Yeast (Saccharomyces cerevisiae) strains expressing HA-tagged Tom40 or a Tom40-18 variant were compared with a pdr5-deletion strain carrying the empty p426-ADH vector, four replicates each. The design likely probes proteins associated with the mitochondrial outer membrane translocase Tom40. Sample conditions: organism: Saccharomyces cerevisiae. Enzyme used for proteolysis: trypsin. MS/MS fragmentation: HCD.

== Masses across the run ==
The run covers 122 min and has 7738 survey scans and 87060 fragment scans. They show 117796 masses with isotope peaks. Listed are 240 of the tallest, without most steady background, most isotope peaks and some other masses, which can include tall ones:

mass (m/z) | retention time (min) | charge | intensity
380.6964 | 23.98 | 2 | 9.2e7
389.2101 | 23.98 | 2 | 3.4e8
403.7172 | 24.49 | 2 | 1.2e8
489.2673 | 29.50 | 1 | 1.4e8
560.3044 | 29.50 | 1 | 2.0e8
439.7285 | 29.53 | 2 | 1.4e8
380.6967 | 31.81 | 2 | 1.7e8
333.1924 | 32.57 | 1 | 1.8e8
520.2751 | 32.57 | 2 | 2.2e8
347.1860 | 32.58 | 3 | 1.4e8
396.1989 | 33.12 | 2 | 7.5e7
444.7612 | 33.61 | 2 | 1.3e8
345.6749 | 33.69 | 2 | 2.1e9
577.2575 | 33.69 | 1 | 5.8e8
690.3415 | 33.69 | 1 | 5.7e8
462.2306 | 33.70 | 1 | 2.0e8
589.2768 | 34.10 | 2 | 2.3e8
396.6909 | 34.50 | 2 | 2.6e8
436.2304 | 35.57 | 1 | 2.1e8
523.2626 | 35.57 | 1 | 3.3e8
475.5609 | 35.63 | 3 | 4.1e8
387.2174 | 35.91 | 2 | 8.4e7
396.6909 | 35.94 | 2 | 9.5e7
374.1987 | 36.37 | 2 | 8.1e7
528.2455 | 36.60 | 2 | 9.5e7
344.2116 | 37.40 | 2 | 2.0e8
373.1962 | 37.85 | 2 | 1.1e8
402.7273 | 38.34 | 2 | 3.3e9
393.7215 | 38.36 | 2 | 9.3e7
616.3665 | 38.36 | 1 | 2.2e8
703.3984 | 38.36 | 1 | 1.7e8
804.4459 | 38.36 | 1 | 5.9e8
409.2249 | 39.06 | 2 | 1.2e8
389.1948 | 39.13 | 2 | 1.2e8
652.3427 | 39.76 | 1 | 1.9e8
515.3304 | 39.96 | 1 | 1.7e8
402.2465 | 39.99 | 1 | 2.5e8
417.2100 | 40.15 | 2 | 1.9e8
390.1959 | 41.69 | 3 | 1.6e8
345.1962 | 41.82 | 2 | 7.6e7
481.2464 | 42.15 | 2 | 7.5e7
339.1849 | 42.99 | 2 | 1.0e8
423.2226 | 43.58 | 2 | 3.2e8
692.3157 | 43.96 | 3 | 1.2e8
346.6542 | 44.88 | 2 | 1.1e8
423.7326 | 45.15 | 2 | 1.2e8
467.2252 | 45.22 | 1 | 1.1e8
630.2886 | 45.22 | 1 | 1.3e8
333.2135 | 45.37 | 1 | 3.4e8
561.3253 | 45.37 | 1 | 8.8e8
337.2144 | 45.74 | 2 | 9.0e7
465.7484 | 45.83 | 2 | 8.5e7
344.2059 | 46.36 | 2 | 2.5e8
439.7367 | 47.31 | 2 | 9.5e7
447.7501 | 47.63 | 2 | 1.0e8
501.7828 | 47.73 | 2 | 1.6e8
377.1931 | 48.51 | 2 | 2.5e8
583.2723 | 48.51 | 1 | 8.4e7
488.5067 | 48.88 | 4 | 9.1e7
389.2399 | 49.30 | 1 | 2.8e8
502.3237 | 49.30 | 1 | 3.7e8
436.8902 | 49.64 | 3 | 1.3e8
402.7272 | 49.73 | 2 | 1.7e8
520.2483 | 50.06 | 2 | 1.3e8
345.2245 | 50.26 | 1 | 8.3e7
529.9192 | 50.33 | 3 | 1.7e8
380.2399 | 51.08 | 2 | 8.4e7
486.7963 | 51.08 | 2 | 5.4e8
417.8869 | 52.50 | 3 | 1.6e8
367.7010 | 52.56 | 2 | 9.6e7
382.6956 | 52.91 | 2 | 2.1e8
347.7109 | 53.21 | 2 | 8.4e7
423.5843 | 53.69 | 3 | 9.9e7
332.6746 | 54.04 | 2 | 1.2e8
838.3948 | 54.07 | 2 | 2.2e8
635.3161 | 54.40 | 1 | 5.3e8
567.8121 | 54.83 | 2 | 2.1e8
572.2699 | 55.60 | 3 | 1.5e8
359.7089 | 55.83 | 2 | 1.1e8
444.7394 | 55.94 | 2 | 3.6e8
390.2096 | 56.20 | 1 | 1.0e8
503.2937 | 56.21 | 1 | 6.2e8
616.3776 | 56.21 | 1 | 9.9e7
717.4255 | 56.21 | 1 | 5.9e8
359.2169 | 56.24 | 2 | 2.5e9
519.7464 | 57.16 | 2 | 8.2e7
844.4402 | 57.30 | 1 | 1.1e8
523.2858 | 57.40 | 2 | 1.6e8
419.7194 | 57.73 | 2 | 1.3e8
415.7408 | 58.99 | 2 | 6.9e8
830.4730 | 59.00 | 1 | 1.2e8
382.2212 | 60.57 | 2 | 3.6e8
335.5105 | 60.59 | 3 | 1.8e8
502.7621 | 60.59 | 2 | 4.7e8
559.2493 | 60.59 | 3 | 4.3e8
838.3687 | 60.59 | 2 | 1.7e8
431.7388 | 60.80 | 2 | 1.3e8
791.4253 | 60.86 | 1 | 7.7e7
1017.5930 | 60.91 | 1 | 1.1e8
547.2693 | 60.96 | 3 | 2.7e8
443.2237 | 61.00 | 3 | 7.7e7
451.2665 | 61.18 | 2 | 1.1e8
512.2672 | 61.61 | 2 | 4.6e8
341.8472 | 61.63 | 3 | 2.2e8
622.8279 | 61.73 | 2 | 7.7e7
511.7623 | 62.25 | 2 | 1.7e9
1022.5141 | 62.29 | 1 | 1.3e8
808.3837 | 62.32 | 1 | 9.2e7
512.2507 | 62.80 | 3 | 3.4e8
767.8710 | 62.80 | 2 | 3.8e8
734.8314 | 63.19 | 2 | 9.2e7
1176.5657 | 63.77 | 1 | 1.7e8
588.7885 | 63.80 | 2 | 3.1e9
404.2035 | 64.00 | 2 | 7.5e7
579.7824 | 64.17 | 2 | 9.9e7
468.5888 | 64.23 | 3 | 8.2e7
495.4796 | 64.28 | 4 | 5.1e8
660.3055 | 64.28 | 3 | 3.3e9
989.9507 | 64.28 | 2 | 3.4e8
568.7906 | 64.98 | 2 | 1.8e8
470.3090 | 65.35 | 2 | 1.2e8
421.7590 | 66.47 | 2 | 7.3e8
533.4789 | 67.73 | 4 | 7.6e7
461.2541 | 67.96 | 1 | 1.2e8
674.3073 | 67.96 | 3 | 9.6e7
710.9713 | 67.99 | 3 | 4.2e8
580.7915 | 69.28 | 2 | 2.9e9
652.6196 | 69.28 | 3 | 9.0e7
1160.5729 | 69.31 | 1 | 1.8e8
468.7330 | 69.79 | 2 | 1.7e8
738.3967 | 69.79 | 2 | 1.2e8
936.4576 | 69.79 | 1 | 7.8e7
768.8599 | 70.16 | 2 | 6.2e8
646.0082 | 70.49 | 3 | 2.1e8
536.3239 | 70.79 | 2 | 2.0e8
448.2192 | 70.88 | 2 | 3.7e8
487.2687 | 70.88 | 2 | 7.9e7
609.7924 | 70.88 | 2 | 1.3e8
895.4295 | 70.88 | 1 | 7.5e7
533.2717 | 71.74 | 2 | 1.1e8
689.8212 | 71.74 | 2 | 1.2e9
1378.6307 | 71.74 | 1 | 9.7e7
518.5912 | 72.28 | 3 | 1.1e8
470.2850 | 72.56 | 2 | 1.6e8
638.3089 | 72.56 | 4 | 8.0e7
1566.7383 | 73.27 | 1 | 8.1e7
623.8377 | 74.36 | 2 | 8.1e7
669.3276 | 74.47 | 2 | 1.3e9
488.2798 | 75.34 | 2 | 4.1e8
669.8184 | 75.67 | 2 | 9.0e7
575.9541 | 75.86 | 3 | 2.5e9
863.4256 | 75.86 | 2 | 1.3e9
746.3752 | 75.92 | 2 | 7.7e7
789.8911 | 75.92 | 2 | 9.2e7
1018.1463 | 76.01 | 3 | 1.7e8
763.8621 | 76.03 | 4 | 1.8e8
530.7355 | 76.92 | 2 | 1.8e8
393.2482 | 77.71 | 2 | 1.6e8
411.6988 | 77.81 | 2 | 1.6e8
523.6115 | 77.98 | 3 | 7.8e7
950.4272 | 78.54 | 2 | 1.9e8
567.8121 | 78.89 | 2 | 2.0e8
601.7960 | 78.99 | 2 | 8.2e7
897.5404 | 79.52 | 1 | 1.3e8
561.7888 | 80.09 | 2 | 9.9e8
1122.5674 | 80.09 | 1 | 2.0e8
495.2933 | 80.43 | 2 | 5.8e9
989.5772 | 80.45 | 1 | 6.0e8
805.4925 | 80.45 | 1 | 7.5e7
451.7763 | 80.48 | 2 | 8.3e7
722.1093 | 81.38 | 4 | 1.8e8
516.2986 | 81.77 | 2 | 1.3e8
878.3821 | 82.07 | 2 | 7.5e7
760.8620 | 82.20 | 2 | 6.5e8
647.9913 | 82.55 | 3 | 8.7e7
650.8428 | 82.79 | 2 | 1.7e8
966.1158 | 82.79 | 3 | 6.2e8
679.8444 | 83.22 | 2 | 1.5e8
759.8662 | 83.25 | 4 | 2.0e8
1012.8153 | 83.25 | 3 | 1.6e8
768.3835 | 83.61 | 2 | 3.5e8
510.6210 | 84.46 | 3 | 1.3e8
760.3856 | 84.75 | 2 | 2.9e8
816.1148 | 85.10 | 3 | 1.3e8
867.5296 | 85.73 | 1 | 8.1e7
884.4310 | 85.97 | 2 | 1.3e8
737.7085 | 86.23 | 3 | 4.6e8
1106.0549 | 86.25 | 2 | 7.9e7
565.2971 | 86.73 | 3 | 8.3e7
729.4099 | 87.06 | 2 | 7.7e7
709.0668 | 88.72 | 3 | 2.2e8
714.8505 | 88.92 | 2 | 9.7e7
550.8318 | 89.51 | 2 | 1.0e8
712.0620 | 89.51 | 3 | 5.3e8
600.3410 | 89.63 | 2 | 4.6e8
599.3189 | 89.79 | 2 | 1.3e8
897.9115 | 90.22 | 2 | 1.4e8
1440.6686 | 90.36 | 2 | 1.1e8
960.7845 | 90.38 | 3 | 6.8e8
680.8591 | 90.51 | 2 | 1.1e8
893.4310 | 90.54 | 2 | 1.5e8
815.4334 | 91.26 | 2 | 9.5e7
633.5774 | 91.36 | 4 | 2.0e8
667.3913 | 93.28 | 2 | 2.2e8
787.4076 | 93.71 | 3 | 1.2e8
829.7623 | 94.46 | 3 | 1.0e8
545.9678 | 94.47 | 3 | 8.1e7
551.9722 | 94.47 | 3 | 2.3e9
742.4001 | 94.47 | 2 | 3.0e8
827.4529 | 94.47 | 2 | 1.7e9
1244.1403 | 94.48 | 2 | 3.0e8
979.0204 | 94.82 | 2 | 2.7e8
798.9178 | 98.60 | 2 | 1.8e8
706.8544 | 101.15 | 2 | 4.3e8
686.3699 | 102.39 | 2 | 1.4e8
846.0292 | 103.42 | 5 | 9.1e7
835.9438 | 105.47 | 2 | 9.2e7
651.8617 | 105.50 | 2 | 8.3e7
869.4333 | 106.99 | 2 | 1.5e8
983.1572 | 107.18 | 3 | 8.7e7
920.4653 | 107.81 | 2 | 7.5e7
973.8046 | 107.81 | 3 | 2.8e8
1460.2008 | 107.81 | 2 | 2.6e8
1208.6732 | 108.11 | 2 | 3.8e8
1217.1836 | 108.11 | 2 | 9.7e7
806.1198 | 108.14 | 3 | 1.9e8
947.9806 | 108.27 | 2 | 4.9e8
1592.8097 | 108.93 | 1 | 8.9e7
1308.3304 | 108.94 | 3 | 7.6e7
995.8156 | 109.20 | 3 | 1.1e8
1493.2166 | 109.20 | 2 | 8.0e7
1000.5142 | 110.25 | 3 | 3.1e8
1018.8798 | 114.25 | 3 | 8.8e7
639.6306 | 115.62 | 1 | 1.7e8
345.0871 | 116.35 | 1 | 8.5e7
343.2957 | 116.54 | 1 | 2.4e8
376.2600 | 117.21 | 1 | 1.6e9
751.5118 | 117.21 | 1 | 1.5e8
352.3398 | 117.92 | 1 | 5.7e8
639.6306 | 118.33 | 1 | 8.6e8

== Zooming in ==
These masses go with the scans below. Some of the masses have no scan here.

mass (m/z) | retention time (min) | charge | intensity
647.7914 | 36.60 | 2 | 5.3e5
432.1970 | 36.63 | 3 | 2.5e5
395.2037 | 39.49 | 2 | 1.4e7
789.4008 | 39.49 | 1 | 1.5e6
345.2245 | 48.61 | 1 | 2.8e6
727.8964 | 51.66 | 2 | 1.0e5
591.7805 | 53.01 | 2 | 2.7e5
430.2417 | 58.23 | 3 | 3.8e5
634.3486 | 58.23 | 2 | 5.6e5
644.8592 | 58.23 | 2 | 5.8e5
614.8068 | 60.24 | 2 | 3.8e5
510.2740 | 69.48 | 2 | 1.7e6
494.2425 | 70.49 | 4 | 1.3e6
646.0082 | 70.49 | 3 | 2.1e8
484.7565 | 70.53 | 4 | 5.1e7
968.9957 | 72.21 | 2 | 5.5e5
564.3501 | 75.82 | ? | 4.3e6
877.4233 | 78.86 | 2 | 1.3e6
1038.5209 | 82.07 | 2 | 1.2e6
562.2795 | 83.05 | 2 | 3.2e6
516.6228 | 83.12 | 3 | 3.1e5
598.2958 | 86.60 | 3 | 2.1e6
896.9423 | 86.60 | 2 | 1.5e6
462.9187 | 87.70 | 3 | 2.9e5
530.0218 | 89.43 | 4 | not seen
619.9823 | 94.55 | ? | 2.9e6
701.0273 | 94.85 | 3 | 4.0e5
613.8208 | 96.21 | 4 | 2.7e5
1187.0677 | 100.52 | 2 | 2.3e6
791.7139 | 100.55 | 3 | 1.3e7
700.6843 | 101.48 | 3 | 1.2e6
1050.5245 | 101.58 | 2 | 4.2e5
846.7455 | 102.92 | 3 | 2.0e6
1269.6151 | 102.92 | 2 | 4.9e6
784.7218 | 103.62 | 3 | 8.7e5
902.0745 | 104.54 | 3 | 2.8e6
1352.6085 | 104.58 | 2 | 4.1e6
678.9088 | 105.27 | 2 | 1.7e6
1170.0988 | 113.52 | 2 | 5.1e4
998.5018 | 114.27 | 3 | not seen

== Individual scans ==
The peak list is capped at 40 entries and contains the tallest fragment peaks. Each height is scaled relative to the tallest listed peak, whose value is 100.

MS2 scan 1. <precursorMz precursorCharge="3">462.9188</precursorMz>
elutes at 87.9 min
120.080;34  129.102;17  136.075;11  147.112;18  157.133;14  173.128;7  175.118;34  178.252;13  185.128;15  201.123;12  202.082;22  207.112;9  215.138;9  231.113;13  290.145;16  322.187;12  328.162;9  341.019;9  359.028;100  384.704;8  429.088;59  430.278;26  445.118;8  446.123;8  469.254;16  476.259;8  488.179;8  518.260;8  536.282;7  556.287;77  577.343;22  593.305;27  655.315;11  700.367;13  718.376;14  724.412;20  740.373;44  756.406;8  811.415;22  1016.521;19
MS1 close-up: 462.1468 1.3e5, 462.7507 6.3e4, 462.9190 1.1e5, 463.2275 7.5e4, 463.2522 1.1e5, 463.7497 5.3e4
Assignments:
m/z 175.12: y1
m/z 322.19: y2
m/z 469.25: y3
m/z 556.29: y4
m/z 756.41: y6
m/z 1016.52: y8
m/z 718.38: b6
m/z 700.37: b6-H2O
m/z 215.14: a2
m/z 518.26: internal EKPY
m/z 120.08: imm. F
m/z 136.08: imm. Y
Match: LEKPYSISFFR
Match probability: 99%

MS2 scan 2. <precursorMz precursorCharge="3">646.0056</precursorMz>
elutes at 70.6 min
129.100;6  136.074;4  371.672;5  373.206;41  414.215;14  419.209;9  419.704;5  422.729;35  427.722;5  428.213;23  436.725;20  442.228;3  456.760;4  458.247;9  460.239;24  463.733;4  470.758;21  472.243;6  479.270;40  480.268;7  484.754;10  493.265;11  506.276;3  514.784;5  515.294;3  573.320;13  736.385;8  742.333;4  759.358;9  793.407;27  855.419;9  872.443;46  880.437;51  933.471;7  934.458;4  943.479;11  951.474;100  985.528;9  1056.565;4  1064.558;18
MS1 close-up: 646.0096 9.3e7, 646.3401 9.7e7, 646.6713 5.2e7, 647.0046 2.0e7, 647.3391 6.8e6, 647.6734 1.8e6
Assignments:
m/z 373.21: y3
m/z 460.24: y4
m/z 573.32: y5
m/z 736.39: y6
m/z 793.41: y7
m/z 880.44: y8
m/z 951.47: y9
m/z 1064.56: y10
m/z 759.36: b7
m/z 872.44: b8
m/z 436.73: b8 2+
m/z 985.53: b9
m/z 493.27: b9 2+
m/z 1056.57: b10
m/z 129.10: y1-H2O
m/z 442.23: y4-H2O
m/z 933.47: y9-H2O
m/z 742.33: b7-NH3
m/z 371.67: b7-NH3 2+
m/z 855.42: b8-NH3
m/z 427.72: b8-H2O 2+
m/z 428.21: b8-NH3 2+
m/z 484.75: b9-NH3 2+
m/z 136.07: imm. Y
Match: KGSKEDNLIASGYLSPEK
Match probability: 99%

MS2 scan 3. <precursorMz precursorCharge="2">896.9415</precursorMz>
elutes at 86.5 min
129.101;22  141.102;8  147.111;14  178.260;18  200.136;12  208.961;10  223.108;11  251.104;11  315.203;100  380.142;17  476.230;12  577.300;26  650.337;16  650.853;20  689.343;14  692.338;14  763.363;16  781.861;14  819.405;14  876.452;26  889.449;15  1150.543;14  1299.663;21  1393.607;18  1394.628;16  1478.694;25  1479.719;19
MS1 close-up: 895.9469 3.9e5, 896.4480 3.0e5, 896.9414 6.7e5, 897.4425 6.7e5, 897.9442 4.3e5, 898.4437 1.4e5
Assignments:
m/z 147.11: y1
m/z 315.20: y3
m/z 577.30: y5
m/z 692.34: y6
m/z 763.36: y7
m/z 876.45: y8
m/z 1393.61: y12
m/z 200.14: b2
m/z 1478.69: b13
m/z 129.10: y1-H2O
Match: KATVDEC[+71.0371]VLADFDPAK
Match probability: 90%

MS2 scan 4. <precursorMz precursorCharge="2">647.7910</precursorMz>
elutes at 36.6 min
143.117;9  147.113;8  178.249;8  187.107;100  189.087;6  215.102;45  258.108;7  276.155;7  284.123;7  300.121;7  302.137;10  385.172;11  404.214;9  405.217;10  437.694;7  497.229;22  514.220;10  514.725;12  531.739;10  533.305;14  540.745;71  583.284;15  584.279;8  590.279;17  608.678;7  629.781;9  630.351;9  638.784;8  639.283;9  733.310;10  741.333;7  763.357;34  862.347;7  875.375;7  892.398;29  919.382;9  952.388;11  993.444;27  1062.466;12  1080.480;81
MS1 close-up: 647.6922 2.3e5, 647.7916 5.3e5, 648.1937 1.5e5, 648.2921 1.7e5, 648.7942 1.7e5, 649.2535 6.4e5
Assignments:
m/z 147.11: y1
m/z 533.31: y4
m/z 763.36: y6
m/z 892.40: y7
m/z 993.44: y8
m/z 497.23: y8 2+
m/z 1080.48: y9
m/z 540.75: y9 2+
m/z 590.28: y10 2+
m/z 215.10: b2
m/z 302.14: b3
m/z 875.38: y7-NH3
m/z 437.69: y7-H2O 2+
m/z 1062.47: y9-H2O
m/z 531.74: y9-H2O 2+
m/z 284.12: b3-H2O
m/z 385.17: b4-H2O
m/z 514.22: b5-H2O
m/z 187.11: a2
m/z 638.78: prec-H2O 2+
m/z 639.28: prec-NH3 2+
m/z 189.09: internal ST
Match: DVSTEDDETRK
Match probability: 99%

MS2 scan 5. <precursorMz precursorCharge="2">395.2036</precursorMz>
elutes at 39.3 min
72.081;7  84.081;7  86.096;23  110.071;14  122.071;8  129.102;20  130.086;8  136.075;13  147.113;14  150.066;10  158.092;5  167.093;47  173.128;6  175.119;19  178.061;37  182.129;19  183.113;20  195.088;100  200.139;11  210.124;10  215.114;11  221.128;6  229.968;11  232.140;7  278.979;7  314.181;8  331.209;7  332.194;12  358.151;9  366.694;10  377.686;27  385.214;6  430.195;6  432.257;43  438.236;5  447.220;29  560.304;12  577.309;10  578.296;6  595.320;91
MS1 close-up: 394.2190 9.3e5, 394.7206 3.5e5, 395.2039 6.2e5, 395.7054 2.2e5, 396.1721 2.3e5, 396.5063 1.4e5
Assignments:
m/z 175.12: y1
m/z 232.14: y2
m/z 331.21: y3
m/z 432.26: y4
m/z 595.32: y5
m/z 366.69: y6 2+
m/z 195.09: b2
m/z 358.15: b3
m/z 158.09: y1-NH3
m/z 215.11: y2-NH3
m/z 314.18: y3-NH3
m/z 577.31: y5-H2O
m/z 578.30: y5-NH3
m/z 167.09: a2
m/z 72.08: imm. V
m/z 110.07: imm. H
m/z 136.08: imm. Y
Match: GHYTVGR
Match probability: 99%

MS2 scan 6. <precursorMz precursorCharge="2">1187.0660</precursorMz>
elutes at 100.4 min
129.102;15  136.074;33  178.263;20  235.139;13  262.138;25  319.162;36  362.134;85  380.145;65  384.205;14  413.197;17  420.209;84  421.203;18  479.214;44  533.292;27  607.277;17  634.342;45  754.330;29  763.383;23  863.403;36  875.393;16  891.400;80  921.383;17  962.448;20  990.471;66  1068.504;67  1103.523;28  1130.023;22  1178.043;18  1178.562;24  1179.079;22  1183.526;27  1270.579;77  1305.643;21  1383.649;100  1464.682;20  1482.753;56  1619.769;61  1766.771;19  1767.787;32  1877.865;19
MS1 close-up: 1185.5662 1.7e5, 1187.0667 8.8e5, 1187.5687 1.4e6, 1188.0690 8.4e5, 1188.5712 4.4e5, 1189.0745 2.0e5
Assignments:
m/z 262.14: y2
m/z 319.16: y3
m/z 420.21: y4
m/z 533.29: y5
m/z 634.34: y6
m/z 763.38: y7
m/z 1068.50: y10
m/z 1270.58: y12
m/z 1383.65: y13
m/z 1482.75: y14
m/z 1619.77: y15
m/z 380.15: b3
m/z 479.21: b4
m/z 607.28: b5
m/z 754.33: b6
m/z 891.40: b7
m/z 990.47: b8
m/z 129.10: y1-H2O
m/z 1877.87: y17-NH3
m/z 362.13: b3-H2O
m/z 863.40: a7
m/z 1178.04: prec-H2O 2+
m/z 1178.56: prec-NH3 2+
m/z 384.21: internal FHV
m/z 136.07: imm. Y
Match: DTYVQFHVLSDTGFETLTGDK
Match probability: 99%

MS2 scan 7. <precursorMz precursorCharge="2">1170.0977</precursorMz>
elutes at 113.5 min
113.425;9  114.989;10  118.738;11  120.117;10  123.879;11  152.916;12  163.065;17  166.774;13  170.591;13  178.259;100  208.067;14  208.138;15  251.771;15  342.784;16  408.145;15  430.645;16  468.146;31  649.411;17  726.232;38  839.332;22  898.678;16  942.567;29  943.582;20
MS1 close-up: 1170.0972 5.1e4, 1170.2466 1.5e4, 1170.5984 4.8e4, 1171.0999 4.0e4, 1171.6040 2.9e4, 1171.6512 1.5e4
Assignments:
m/z 942.57: y9
m/z 468.15: b3
m/z 726.23: b5
Match: [Acetyl]-M[Oxidation]DYEEILFGLQPILNASSIK
Match probability: 60%
Not ruled out: other [40%]

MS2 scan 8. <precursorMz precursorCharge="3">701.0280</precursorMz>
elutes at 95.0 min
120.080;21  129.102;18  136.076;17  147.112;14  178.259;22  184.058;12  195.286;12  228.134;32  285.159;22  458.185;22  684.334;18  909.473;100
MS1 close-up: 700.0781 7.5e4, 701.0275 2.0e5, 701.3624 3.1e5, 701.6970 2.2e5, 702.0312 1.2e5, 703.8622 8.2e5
Assignments:
m/z 147.11: y1
m/z 909.47: y7
m/z 228.13: b2
m/z 285.16: b3
m/z 129.10: y1-H2O
m/z 120.08: imm. F
Match: INGQFGTVEFVPIHFMHK
Match probability: 60%
Not ruled out: other [40%]

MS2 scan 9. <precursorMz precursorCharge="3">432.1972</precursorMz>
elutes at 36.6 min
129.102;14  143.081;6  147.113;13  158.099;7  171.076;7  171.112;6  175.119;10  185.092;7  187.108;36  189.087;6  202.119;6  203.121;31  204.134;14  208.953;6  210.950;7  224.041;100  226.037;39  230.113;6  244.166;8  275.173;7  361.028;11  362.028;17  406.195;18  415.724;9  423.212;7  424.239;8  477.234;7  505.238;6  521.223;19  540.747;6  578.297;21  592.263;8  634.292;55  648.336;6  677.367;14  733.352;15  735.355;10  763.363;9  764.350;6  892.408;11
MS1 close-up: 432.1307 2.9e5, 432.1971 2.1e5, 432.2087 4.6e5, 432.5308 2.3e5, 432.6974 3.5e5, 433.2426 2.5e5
Same neutral mass as scan 4, at another charge and at about the same time. Shared peaks include scan 4's y1, y6, y7 and y9 2+.
Assignments:
m/z 147.11: y1
m/z 648.34: y5
m/z 763.36: y6
m/z 892.41: y7
m/z 540.75: y9 2+
m/z 129.10: y1-H2O
m/z 187.11: a2
Match: DVSTEDDETRK
Match probability: 90%

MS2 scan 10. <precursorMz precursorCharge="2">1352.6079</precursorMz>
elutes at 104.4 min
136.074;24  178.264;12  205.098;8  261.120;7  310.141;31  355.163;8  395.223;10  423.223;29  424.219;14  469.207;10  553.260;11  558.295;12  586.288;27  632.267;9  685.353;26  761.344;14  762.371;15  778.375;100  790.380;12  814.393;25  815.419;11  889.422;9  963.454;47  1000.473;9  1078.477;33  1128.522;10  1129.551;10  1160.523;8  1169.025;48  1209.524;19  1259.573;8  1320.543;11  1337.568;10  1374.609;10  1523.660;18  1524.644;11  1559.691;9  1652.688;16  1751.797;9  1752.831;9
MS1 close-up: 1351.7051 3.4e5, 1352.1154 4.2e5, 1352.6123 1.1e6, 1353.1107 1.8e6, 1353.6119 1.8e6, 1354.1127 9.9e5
Assignments:
m/z 424.22: y3
m/z 553.26: y4
m/z 778.38: y6
m/z 963.45: y8
m/z 1078.48: y9
m/z 1209.52: y10
m/z 1337.57: y11
m/z 1523.66: y12
m/z 1652.69: y13
m/z 1169.03: y19 2+
m/z 205.10: b2
m/z 790.38: b7
m/z 761.34: y6-NH3
m/z 1320.54: y11-NH3
m/z 1160.52: y19-NH3 2+
m/z 310.14: internal PPD
m/z 355.16: internal PQE
m/z 423.22: internal PPDI
m/z 469.21: internal PQEN
m/z 586.29: internal PPDIY
m/z 632.27: internal PQENY
m/z 685.35: internal PPDIYV
m/z 136.07: imm. Y
Match: GFYPPDIYVEWQMN[Deamidated]GQPQENYK
Match probability: 99%

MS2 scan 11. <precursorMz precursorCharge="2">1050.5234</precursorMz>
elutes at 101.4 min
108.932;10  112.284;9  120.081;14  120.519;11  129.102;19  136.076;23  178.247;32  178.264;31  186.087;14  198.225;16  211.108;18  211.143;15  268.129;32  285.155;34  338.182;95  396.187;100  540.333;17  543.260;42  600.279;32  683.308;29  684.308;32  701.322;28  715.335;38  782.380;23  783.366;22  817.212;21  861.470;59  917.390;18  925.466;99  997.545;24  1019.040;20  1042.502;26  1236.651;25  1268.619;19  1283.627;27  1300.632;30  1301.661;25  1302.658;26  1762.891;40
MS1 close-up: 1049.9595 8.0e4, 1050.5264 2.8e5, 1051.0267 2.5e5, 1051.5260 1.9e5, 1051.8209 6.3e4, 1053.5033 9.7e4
Assignments:
m/z 715.34: y5
m/z 925.47: y7
m/z 1300.63: y10
m/z 211.11: b2
m/z 268.13: b3
m/z 396.19: b4
m/z 543.26: b5
m/z 600.28: b6
m/z 701.32: b7
m/z 129.10: y1-H2O
m/z 861.47: y7-CH4SO
m/z 1236.65: y10-CH4SO
m/z 1283.63: y10-NH3
m/z 683.31: b7-H2O
m/z 684.31: b7-NH3
m/z 782.38: b8-H2O
m/z 783.37: b8-NH3
m/z 186.09: internal GQ
m/z 211.14: internal PI
m/z 120.08: imm. F
Match: IN[Ammonia-loss]GQFGTVEFVPIHFM[Oxidation]HK
Match probability: 70%
Not ruled out: other [30%]

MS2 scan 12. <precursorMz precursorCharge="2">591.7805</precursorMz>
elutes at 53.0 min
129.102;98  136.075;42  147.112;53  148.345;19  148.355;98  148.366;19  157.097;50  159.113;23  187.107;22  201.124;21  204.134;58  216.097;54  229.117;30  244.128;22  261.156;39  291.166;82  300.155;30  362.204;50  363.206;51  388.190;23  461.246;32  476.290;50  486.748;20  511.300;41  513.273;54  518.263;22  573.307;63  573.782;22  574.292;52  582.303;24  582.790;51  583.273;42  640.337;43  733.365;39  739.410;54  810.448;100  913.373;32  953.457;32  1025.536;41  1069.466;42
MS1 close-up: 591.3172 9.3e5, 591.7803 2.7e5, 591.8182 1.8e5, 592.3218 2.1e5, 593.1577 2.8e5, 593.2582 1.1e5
Assignments:
m/z 147.11: y1
m/z 733.37: y6
m/z 953.46: y8
m/z 129.10: y1-H2O
m/z 583.27: prec-NH3 2+
m/z 136.08: imm. Y
Match: QTGYSFNTHK
Match probability: 90%

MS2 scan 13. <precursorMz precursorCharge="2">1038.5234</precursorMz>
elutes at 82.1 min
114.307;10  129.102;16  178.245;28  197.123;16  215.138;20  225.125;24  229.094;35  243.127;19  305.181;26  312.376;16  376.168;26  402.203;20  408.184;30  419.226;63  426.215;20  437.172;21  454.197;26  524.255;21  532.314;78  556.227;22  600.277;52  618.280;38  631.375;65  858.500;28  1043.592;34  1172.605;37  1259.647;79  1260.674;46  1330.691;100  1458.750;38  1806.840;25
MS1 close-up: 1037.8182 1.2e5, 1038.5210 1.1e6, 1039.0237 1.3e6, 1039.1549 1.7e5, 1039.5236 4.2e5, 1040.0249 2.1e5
Assignments:
m/z 305.18: y3
m/z 419.23: y4
m/z 532.31: y5
m/z 631.38: y6
m/z 858.50: y8
m/z 1043.59: y10
m/z 1172.61: y11
m/z 1259.65: y12
m/z 1330.69: y13
m/z 1458.75: y14
m/z 618.28: b5
m/z 129.10: y1-H2O
m/z 402.20: y4-NH3
m/z 225.13: b2-H2O
m/z 454.20: b4-NH3
m/z 600.28: b5-H2O
m/z 215.14: a2
m/z 229.09: internal NN
Match: ELNNFQASENANIVINSAK
Match probability: 99%

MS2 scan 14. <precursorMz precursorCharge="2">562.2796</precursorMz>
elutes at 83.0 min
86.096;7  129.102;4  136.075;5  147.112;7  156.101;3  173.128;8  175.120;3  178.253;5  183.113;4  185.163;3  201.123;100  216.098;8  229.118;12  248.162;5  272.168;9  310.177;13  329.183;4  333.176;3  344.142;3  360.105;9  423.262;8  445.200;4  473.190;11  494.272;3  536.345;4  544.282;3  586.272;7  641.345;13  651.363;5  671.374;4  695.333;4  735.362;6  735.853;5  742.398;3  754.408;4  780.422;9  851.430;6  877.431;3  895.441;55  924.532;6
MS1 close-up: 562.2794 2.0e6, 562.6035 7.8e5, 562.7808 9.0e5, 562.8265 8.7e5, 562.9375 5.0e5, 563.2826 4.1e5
Assignments: none
Match: no reliable match

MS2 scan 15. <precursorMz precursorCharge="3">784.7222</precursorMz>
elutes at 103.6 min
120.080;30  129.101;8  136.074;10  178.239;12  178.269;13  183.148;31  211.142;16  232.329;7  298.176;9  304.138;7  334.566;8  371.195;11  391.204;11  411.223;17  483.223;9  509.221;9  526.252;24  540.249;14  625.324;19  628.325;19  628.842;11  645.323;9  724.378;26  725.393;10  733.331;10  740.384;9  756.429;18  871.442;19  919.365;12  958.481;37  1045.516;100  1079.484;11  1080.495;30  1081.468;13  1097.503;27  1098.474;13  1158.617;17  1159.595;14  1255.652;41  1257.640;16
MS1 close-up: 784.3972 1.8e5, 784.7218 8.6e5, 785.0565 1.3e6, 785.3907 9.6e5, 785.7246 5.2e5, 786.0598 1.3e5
Assignments:
m/z 411.22: y3
m/z 526.25: y4
m/z 625.32: y5
m/z 724.38: y6
m/z 871.44: y7
m/z 958.48: y8
m/z 1045.52: y9
m/z 1158.62: y10
m/z 1255.65: y11
m/z 628.33: y11 2+
m/z 1097.50: b10
m/z 129.10: y1-H2O
m/z 509.22: y4-NH3
m/z 483.22: b9-H2O 2+
m/z 1079.48: b10-H2O
m/z 1080.50: b10-NH3
m/z 540.25: b10-H2O 2+
m/z 645.32: b12-H2O 2+
m/z 183.15: internal PI-CO
m/z 211.14: internal PI
m/z 298.18: internal PIS
m/z 120.08: imm. F
m/z 136.07: imm. Y
Match: QSKGNFFSSNPISSFVVDTYK
Match probability: 90%

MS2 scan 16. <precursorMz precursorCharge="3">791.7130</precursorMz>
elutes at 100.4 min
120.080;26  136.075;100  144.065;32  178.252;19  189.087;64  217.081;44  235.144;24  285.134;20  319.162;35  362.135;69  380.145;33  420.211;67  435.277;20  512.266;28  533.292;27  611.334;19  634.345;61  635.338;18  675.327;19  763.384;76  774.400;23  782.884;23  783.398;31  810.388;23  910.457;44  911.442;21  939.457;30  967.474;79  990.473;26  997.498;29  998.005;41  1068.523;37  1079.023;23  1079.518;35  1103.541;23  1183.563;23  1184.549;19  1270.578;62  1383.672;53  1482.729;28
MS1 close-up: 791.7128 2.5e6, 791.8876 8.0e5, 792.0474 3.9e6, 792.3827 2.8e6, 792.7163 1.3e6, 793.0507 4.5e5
The same neutral mass as scan 6, at another charge and at about the same time. Recurring here: that scan's y4, y5, y6, y7, y10, y12, y13 and y14.
Assignments:
m/z 319.16: y3
m/z 420.21: y4
m/z 533.29: y5
m/z 634.35: y6
m/z 763.38: y7
m/z 910.46: y8
m/z 967.47: y9
m/z 1068.52: y10
m/z 1183.56: y11
m/z 1270.58: y12
m/z 1383.67: y13
m/z 1482.73: y14
m/z 810.39: y15 2+
m/z 997.50: y18 2+
m/z 1079.02: y19 2+
m/z 217.08: b2
m/z 380.15: b3
m/z 990.47: b8
m/z 1103.54: b9
m/z 939.46: y17-NH3 2+
m/z 362.14: b3-H2O
m/z 189.09: a2
m/z 285.13: internal FH
m/z 512.27: internal VQFH
m/z 120.08: imm. F
m/z 136.08: imm. Y
m/z 998.01: y18 2+ 13C
m/z 1079.52: y19 2+ 13C
Match: DTYVQFHVLSDTGFETLTGDK
Match probability: 99%

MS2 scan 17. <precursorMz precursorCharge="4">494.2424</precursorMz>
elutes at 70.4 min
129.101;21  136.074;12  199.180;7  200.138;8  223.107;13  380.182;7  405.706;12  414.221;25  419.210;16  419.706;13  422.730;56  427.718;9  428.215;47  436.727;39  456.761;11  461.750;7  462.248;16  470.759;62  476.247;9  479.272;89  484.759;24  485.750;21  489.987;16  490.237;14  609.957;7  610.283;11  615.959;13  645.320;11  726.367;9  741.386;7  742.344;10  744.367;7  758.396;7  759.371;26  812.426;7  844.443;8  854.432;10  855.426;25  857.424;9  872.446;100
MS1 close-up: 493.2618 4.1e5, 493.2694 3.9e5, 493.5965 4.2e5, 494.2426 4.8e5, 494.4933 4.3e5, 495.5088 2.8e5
Assignments:
m/z 615.96: y17 3+
m/z 645.32: b6
m/z 759.37: b7
m/z 380.18: b7 2+
m/z 872.45: b8
m/z 436.73: b8 2+
m/z 609.96: b17 3+
m/z 129.10: y1-H2O
m/z 742.34: b7-NH3
m/z 854.43: b8-H2O
m/z 855.43: b8-NH3
m/z 427.72: b8-H2O 2+
m/z 428.22: b8-NH3 2+
m/z 484.76: b9-NH3 2+
m/z 489.99: prec-NH3 4+
m/z 136.07: imm. Y
m/z 490.24: prec-NH3 4+ 13C
Match: KGSKEDNLIASGYLSPEK + a calcium ion in place of two protons (+37.947 Da) (site open)
Match probability: 40%
Not ruled out: other [60%]

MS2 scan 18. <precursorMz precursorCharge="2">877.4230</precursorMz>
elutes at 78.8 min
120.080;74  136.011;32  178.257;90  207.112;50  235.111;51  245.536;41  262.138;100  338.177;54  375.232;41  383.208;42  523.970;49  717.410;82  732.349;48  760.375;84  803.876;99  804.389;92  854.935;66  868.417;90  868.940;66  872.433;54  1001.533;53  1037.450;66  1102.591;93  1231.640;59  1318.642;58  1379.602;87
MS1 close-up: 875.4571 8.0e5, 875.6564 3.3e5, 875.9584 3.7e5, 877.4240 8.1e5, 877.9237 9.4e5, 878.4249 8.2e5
Assignments:
m/z 375.23: y3
m/z 1001.53: y8
m/z 1102.59: y9
m/z 1231.64: y10
m/z 1318.64: y11
m/z 760.38: y14 2+
m/z 803.88: y15 2+
m/z 235.11: b2
m/z 1379.60: b13
m/z 207.11: a2
m/z 868.42: prec-H2O 2+
m/z 120.08: imm. F
Match: FSGSGSETDFTLKISR with a sodium ion in place of a proton (+21.982 Da); the site is not settled
Match probability: 40%
Not ruled out: other [60%]

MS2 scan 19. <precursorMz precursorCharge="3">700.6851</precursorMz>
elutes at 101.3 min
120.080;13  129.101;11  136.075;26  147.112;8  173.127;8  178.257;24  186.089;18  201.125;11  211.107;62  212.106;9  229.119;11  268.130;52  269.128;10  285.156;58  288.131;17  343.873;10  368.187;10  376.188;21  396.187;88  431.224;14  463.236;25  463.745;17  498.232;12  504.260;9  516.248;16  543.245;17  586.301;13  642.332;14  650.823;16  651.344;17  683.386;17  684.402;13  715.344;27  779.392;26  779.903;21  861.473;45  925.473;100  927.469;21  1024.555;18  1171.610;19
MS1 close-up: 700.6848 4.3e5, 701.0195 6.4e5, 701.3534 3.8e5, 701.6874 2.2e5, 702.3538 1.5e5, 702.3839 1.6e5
Assignments:
m/z 147.11: y1
m/z 715.34: y5
m/z 925.47: y7
m/z 463.24: y7 2+
m/z 1024.56: y8
m/z 1171.61: y9
m/z 586.30: y9 2+
m/z 650.82: y10 2+
m/z 779.39: y13 2+
m/z 211.11: b2
m/z 268.13: b3
m/z 396.19: b4
m/z 129.10: y1-H2O
m/z 861.47: y7-CH4SO
m/z 504.26: y8-NH3 2+
m/z 173.13: internal TV-CO
m/z 186.09: internal GQ
m/z 201.13: internal TV
m/z 229.12: internal VE
m/z 376.19: internal VEF
m/z 120.08: imm. F
Match: IN[Ammonia-loss]GQFGTVEFVPIHFM[Oxidation]HK
Match probability: 70%
Not ruled out: other [30%]

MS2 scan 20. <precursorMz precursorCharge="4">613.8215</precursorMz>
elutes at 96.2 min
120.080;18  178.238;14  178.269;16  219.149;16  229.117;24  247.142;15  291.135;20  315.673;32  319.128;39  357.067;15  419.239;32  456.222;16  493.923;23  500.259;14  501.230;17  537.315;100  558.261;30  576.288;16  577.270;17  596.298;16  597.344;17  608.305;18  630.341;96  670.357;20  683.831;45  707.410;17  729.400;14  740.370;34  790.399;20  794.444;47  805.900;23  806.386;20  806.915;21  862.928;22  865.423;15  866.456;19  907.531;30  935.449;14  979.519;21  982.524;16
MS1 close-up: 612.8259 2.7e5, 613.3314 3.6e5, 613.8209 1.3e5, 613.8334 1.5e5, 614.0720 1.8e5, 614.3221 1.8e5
Assignments:
m/z 630.34: y5
m/z 315.67: y5 2+
m/z 729.40: y6
m/z 683.83: b11 2+
m/z 456.22: b11 3+
m/z 740.37: b12 2+
m/z 493.92: b12 3+
m/z 805.90: b13 2+
m/z 608.31: b15 3+
Match: KGDTIWIHDYHLMLVPQMVR
Match probability: 90%

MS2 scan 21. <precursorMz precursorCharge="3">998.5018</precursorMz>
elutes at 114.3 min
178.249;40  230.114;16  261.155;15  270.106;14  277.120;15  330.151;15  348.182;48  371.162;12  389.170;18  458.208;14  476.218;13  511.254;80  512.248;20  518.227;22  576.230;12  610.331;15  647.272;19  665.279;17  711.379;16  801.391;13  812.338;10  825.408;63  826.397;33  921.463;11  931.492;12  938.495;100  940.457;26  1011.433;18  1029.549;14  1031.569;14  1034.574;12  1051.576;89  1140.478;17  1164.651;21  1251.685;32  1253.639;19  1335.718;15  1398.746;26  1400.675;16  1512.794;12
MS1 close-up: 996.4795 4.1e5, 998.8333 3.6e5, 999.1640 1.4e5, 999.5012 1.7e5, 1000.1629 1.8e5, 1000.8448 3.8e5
Assignments:
m/z 261.16: y2
m/z 348.18: y3
m/z 511.25: y4
m/z 610.33: y5
m/z 711.38: y6
m/z 825.41: y7
m/z 938.50: y8
m/z 1051.58: y9
m/z 1164.65: y10
m/z 1251.69: y11
m/z 1398.75: y12
m/z 389.17: b4
m/z 665.28: b6
m/z 812.34: b7
m/z 1011.43: b9
m/z 1140.48: b10
m/z 921.46: y8-NH3
m/z 270.11: b3-H2O
m/z 371.16: b4-H2O
m/z 518.23: b5-H2O
m/z 647.27: b6-H2O
m/z 230.11: internal TQ
m/z 277.12: internal FE
m/z 476.22: internal QLM[Oxidation]S
Match: ASETFEFQAEITQLM[Oxidation]SLIINTVYSNK
Match probability: 99%

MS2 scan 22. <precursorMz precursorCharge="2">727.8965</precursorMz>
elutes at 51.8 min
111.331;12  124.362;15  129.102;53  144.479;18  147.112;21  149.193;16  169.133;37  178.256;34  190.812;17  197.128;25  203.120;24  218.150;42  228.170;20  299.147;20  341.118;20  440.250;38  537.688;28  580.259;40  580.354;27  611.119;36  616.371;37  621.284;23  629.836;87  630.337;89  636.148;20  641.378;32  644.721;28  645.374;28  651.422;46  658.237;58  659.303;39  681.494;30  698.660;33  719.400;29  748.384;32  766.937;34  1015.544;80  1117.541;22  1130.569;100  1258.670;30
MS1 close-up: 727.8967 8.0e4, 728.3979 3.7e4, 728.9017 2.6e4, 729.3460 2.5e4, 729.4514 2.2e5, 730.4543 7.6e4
Assignments:
m/z 147.11: y1
m/z 218.15: y2
m/z 748.38: y7
m/z 1015.54: y10
m/z 1130.57: y11
m/z 1258.67: y12
m/z 629.84: y12 2+
m/z 197.13: b2
m/z 440.25: b4
m/z 129.10: y1-H2O
m/z 169.13: a2
m/z 630.34: y12 2+ 13C
Match: PVKDGPLSTNVEAK
Match probability: 90%

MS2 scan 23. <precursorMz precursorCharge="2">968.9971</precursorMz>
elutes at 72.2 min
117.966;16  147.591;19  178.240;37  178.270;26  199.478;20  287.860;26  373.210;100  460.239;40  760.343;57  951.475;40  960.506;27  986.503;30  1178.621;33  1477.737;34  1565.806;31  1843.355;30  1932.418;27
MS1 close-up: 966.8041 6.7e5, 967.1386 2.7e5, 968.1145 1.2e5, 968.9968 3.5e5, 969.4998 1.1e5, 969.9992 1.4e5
Relative to scan 2, this peptide measures about 0.98 Da heavier. Recurring here: scan 2's y3, y4 and y9. Moved by the same mass: scan 2's b7 to 760.34, b9 to 986.50.
Assignments:
m/z 373.21: y3
m/z 460.24: y4
m/z 951.48: y9
m/z 760.34: b7
m/z 986.50: b9
m/z 1477.74: b14
Match: KGSKEDN[Deamidated]LIASGYLSPEK
Match probability: 60%
Not ruled out: other [40%]

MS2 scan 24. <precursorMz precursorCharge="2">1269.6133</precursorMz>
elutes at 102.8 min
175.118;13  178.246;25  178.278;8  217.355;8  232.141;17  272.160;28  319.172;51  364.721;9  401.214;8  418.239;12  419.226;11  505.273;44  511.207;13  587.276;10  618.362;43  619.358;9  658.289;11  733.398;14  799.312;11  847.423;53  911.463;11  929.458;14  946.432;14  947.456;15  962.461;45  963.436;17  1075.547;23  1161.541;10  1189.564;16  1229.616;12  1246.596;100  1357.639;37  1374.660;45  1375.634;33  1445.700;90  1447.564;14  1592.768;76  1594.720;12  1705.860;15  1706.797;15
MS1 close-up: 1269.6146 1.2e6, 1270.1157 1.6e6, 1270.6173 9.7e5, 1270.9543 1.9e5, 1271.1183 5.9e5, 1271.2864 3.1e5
Assignments:
m/z 175.12: y1
m/z 232.14: y2
m/z 319.17: y3
m/z 418.24: y4
m/z 505.27: y5
m/z 618.36: y6
m/z 733.40: y7
m/z 847.42: y8
m/z 962.46: y9
m/z 1075.55: y10
m/z 1189.56: y11
m/z 1246.60: y12
m/z 1374.66: y13
m/z 1445.70: y14
m/z 1592.77: y15
m/z 1705.86: y16
m/z 272.16: b3
m/z 419.23: b4
m/z 1357.64: y13-NH3
m/z 401.21: b4-H2O
m/z 587.28: b6-NH3
Match: SALFANDNLFAQGNIDNDLSVSGR
Match probability: 99%

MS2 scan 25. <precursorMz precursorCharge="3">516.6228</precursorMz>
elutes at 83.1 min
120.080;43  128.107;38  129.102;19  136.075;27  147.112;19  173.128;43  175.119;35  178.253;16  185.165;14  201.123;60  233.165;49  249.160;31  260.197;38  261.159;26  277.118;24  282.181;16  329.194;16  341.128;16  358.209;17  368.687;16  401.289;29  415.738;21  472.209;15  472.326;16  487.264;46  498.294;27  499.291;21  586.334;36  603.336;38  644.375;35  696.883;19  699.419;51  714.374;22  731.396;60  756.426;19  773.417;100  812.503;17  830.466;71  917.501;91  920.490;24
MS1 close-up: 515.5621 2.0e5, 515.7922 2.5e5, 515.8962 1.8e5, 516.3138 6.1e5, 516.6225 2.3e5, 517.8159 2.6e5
Assignments:
m/z 175.12: y1
m/z 329.19: y3
m/z 487.26: y5
m/z 586.33: y6
m/z 699.42: y7
m/z 812.50: y8
m/z 696.88: y13 2+
m/z 368.69: b6 2+
m/z 128.11: a1
Match: [Acetyl]-LNETVHILVGTPGR
Match probability: 90%

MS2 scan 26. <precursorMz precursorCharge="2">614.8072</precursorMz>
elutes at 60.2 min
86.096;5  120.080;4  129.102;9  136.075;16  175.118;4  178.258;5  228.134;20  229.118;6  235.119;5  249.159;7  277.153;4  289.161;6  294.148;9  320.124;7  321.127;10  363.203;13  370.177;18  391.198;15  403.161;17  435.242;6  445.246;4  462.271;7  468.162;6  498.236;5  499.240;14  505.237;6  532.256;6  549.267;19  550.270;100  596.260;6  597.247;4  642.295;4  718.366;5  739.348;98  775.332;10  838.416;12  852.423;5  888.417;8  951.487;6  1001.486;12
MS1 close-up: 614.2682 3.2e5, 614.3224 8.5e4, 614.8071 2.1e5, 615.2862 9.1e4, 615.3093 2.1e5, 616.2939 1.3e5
Assignments:
m/z 175.12: y1
m/z 289.16: y2
m/z 505.24: y4
m/z 642.30: y5
m/z 739.35: y6
m/z 370.18: y6 2+
m/z 838.42: y7
m/z 1001.49: y8
m/z 228.13: b3
m/z 391.20: b4
m/z 549.27: y9-NH3 2+
m/z 363.20: a4
m/z 235.12: internal PH
m/z 249.16: internal LY-CO
m/z 277.15: internal LY
m/z 86.10: imm. L/I
m/z 136.08: imm. Y
Match: GGLYVPHSENR
Match probability: 99%

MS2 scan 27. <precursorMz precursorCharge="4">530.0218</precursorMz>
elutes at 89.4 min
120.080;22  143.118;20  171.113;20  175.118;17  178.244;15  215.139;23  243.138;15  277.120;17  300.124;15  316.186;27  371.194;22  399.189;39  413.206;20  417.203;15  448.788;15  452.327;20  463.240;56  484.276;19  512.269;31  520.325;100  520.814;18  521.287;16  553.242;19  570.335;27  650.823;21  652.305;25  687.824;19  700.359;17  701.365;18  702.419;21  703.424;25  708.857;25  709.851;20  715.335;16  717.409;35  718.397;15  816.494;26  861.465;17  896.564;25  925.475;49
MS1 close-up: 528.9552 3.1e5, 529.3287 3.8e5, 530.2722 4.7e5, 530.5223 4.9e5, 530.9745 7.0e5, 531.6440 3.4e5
Assignments:
m/z 715.34: y5
m/z 925.48: y7
m/z 463.24: y7 2+
m/z 650.82: y10 2+
m/z 700.36: y11 2+
m/z 413.21: b4
m/z 861.47: y7-CH4SO
m/z 120.08: imm. F
Match: INGQFGTVEFVPIHFM[Oxidation]HK
Match probability: 90%

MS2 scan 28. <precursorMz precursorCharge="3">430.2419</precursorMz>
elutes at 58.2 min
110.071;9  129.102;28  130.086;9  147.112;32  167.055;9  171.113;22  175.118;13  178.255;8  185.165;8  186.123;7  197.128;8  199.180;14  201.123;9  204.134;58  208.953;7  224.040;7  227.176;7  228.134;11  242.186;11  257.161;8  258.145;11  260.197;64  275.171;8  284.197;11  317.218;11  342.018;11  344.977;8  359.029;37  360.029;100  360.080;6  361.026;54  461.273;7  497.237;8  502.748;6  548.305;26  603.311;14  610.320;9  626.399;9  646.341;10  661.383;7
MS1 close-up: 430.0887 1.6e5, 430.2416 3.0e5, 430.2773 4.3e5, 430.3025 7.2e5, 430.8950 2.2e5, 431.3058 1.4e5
Assignments:
m/z 147.11: y1
m/z 275.17: y2
m/z 461.27: y4
m/z 548.31: y5
m/z 661.38: y6
m/z 258.15: b2
m/z 129.10: y1-H2O
m/z 130.09: y1-NH3
m/z 257.16: y2-H2O
m/z 497.24: b4-H2O
m/z 610.32: b5-H2O
Match: EKQELLSSVQK
Match probability: 99%

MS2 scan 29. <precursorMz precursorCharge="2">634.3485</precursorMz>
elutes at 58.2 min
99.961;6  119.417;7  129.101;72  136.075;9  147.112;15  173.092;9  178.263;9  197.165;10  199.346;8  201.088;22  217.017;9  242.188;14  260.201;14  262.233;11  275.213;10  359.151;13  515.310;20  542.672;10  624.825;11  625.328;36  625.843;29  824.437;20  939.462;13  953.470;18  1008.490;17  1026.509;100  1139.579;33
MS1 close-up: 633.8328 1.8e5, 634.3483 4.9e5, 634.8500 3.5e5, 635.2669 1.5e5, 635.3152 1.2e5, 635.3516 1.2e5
Assignments:
m/z 147.11: y1
m/z 260.20: y2
m/z 515.31: y5
m/z 939.46: y9
m/z 1026.51: y10
m/z 1139.58: y11
m/z 242.19: b2
m/z 1008.49: b10
m/z 129.10: y1-H2O
m/z 625.33: prec-H2O 2+
m/z 625.84: prec-NH3 2+
m/z 136.08: imm. Y
Match: KISSSYSPSALK
Match probability: 99%

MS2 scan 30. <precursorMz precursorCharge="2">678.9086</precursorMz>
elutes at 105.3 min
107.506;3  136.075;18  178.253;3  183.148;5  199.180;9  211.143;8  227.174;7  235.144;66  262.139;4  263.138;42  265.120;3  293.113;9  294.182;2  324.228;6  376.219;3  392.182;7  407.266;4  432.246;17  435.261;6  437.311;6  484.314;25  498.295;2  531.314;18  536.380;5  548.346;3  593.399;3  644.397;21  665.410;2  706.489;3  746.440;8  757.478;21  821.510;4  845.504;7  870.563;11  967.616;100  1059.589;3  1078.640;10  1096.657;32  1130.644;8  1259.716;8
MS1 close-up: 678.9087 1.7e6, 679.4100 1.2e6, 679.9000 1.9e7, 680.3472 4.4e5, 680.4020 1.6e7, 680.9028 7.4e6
Assignments:
m/z 376.22: y3
m/z 746.44: y7
m/z 845.50: y8
m/z 1059.59: y10
m/z 1130.64: y11
m/z 227.17: b2
m/z 199.18: a2
Match: LLADVVGSILTQK
Match probability: 90%

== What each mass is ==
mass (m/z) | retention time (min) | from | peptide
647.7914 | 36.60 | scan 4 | DVSTEDDETRK
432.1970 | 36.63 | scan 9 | DVSTEDDETRK
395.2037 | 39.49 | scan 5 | GHYTVGR
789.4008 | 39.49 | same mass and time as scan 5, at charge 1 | GHYTVGR
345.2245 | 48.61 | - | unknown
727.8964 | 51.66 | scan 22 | PVKDGPLSTNVEAK
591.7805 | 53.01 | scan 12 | QTGYSFNTHK
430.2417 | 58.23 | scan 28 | EKQELLSSVQK
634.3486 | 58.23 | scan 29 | KISSSYSPSALK
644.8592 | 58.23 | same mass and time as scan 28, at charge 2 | EKQELLSSVQK
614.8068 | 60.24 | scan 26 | GGLYVPHSENR
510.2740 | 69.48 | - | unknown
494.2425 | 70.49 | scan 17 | KGSKEDNLIASGYLSPEK, carrying a calcium ion in place of two protons (+37.947 Da) at an undetermined site (only a guess)
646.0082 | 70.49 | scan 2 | KGSKEDNLIASGYLSPEK
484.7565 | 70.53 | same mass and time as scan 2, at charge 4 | KGSKEDNLIASGYLSPEK
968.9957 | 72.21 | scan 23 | KGSKEDN[Deamidated]LIASGYLSPEK (uncertain)
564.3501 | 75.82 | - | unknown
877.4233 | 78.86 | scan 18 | FSGSGSETDFTLKISR and a sodium ion in place of a proton (+21.982 Da), position not fixed by the fragments (only a guess)
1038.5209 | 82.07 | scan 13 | ELNNFQASENANIVINSAK
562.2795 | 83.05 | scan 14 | unknown
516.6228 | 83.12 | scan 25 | [Acetyl]-LNETVHILVGTPGR
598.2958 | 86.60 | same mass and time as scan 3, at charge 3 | KATVDEC[+71.0371]VLADFDPAK
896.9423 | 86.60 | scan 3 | KATVDEC[+71.0371]VLADFDPAK
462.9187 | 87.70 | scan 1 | LEKPYSISFFR
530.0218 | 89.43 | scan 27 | INGQFGTVEFVPIHFM[Oxidation]HK
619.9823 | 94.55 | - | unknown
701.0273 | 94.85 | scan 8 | INGQFGTVEFVPIHFMHK (uncertain)
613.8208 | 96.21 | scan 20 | KGDTIWIHDYHLMLVPQMVR
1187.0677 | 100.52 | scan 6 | DTYVQFHVLSDTGFETLTGDK
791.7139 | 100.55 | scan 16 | DTYVQFHVLSDTGFETLTGDK
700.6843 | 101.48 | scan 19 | IN[Ammonia-loss]GQFGTVEFVPIHFM[Oxidation]HK (uncertain)
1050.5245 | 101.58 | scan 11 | IN[Ammonia-loss]GQFGTVEFVPIHFM[Oxidation]HK (uncertain)
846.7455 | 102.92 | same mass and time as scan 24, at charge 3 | SALFANDNLFAQGNIDNDLSVSGR
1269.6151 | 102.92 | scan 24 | SALFANDNLFAQGNIDNDLSVSGR
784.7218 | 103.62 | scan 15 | QSKGNFFSSNPISSFVVDTYK
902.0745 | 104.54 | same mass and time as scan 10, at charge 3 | GFYPPDIYVEWQMN[Deamidated]GQPQENYK
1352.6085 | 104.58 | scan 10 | GFYPPDIYVEWQMN[Deamidated]GQPQENYK
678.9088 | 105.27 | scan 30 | LLADVVGSILTQK
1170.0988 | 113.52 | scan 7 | [Acetyl]-M[Oxidation]DYEEILFGLQPILNASSIK (uncertain)
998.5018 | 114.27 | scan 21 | ASETFEFQAEITQLM[Oxidation]SLIINTVYSNK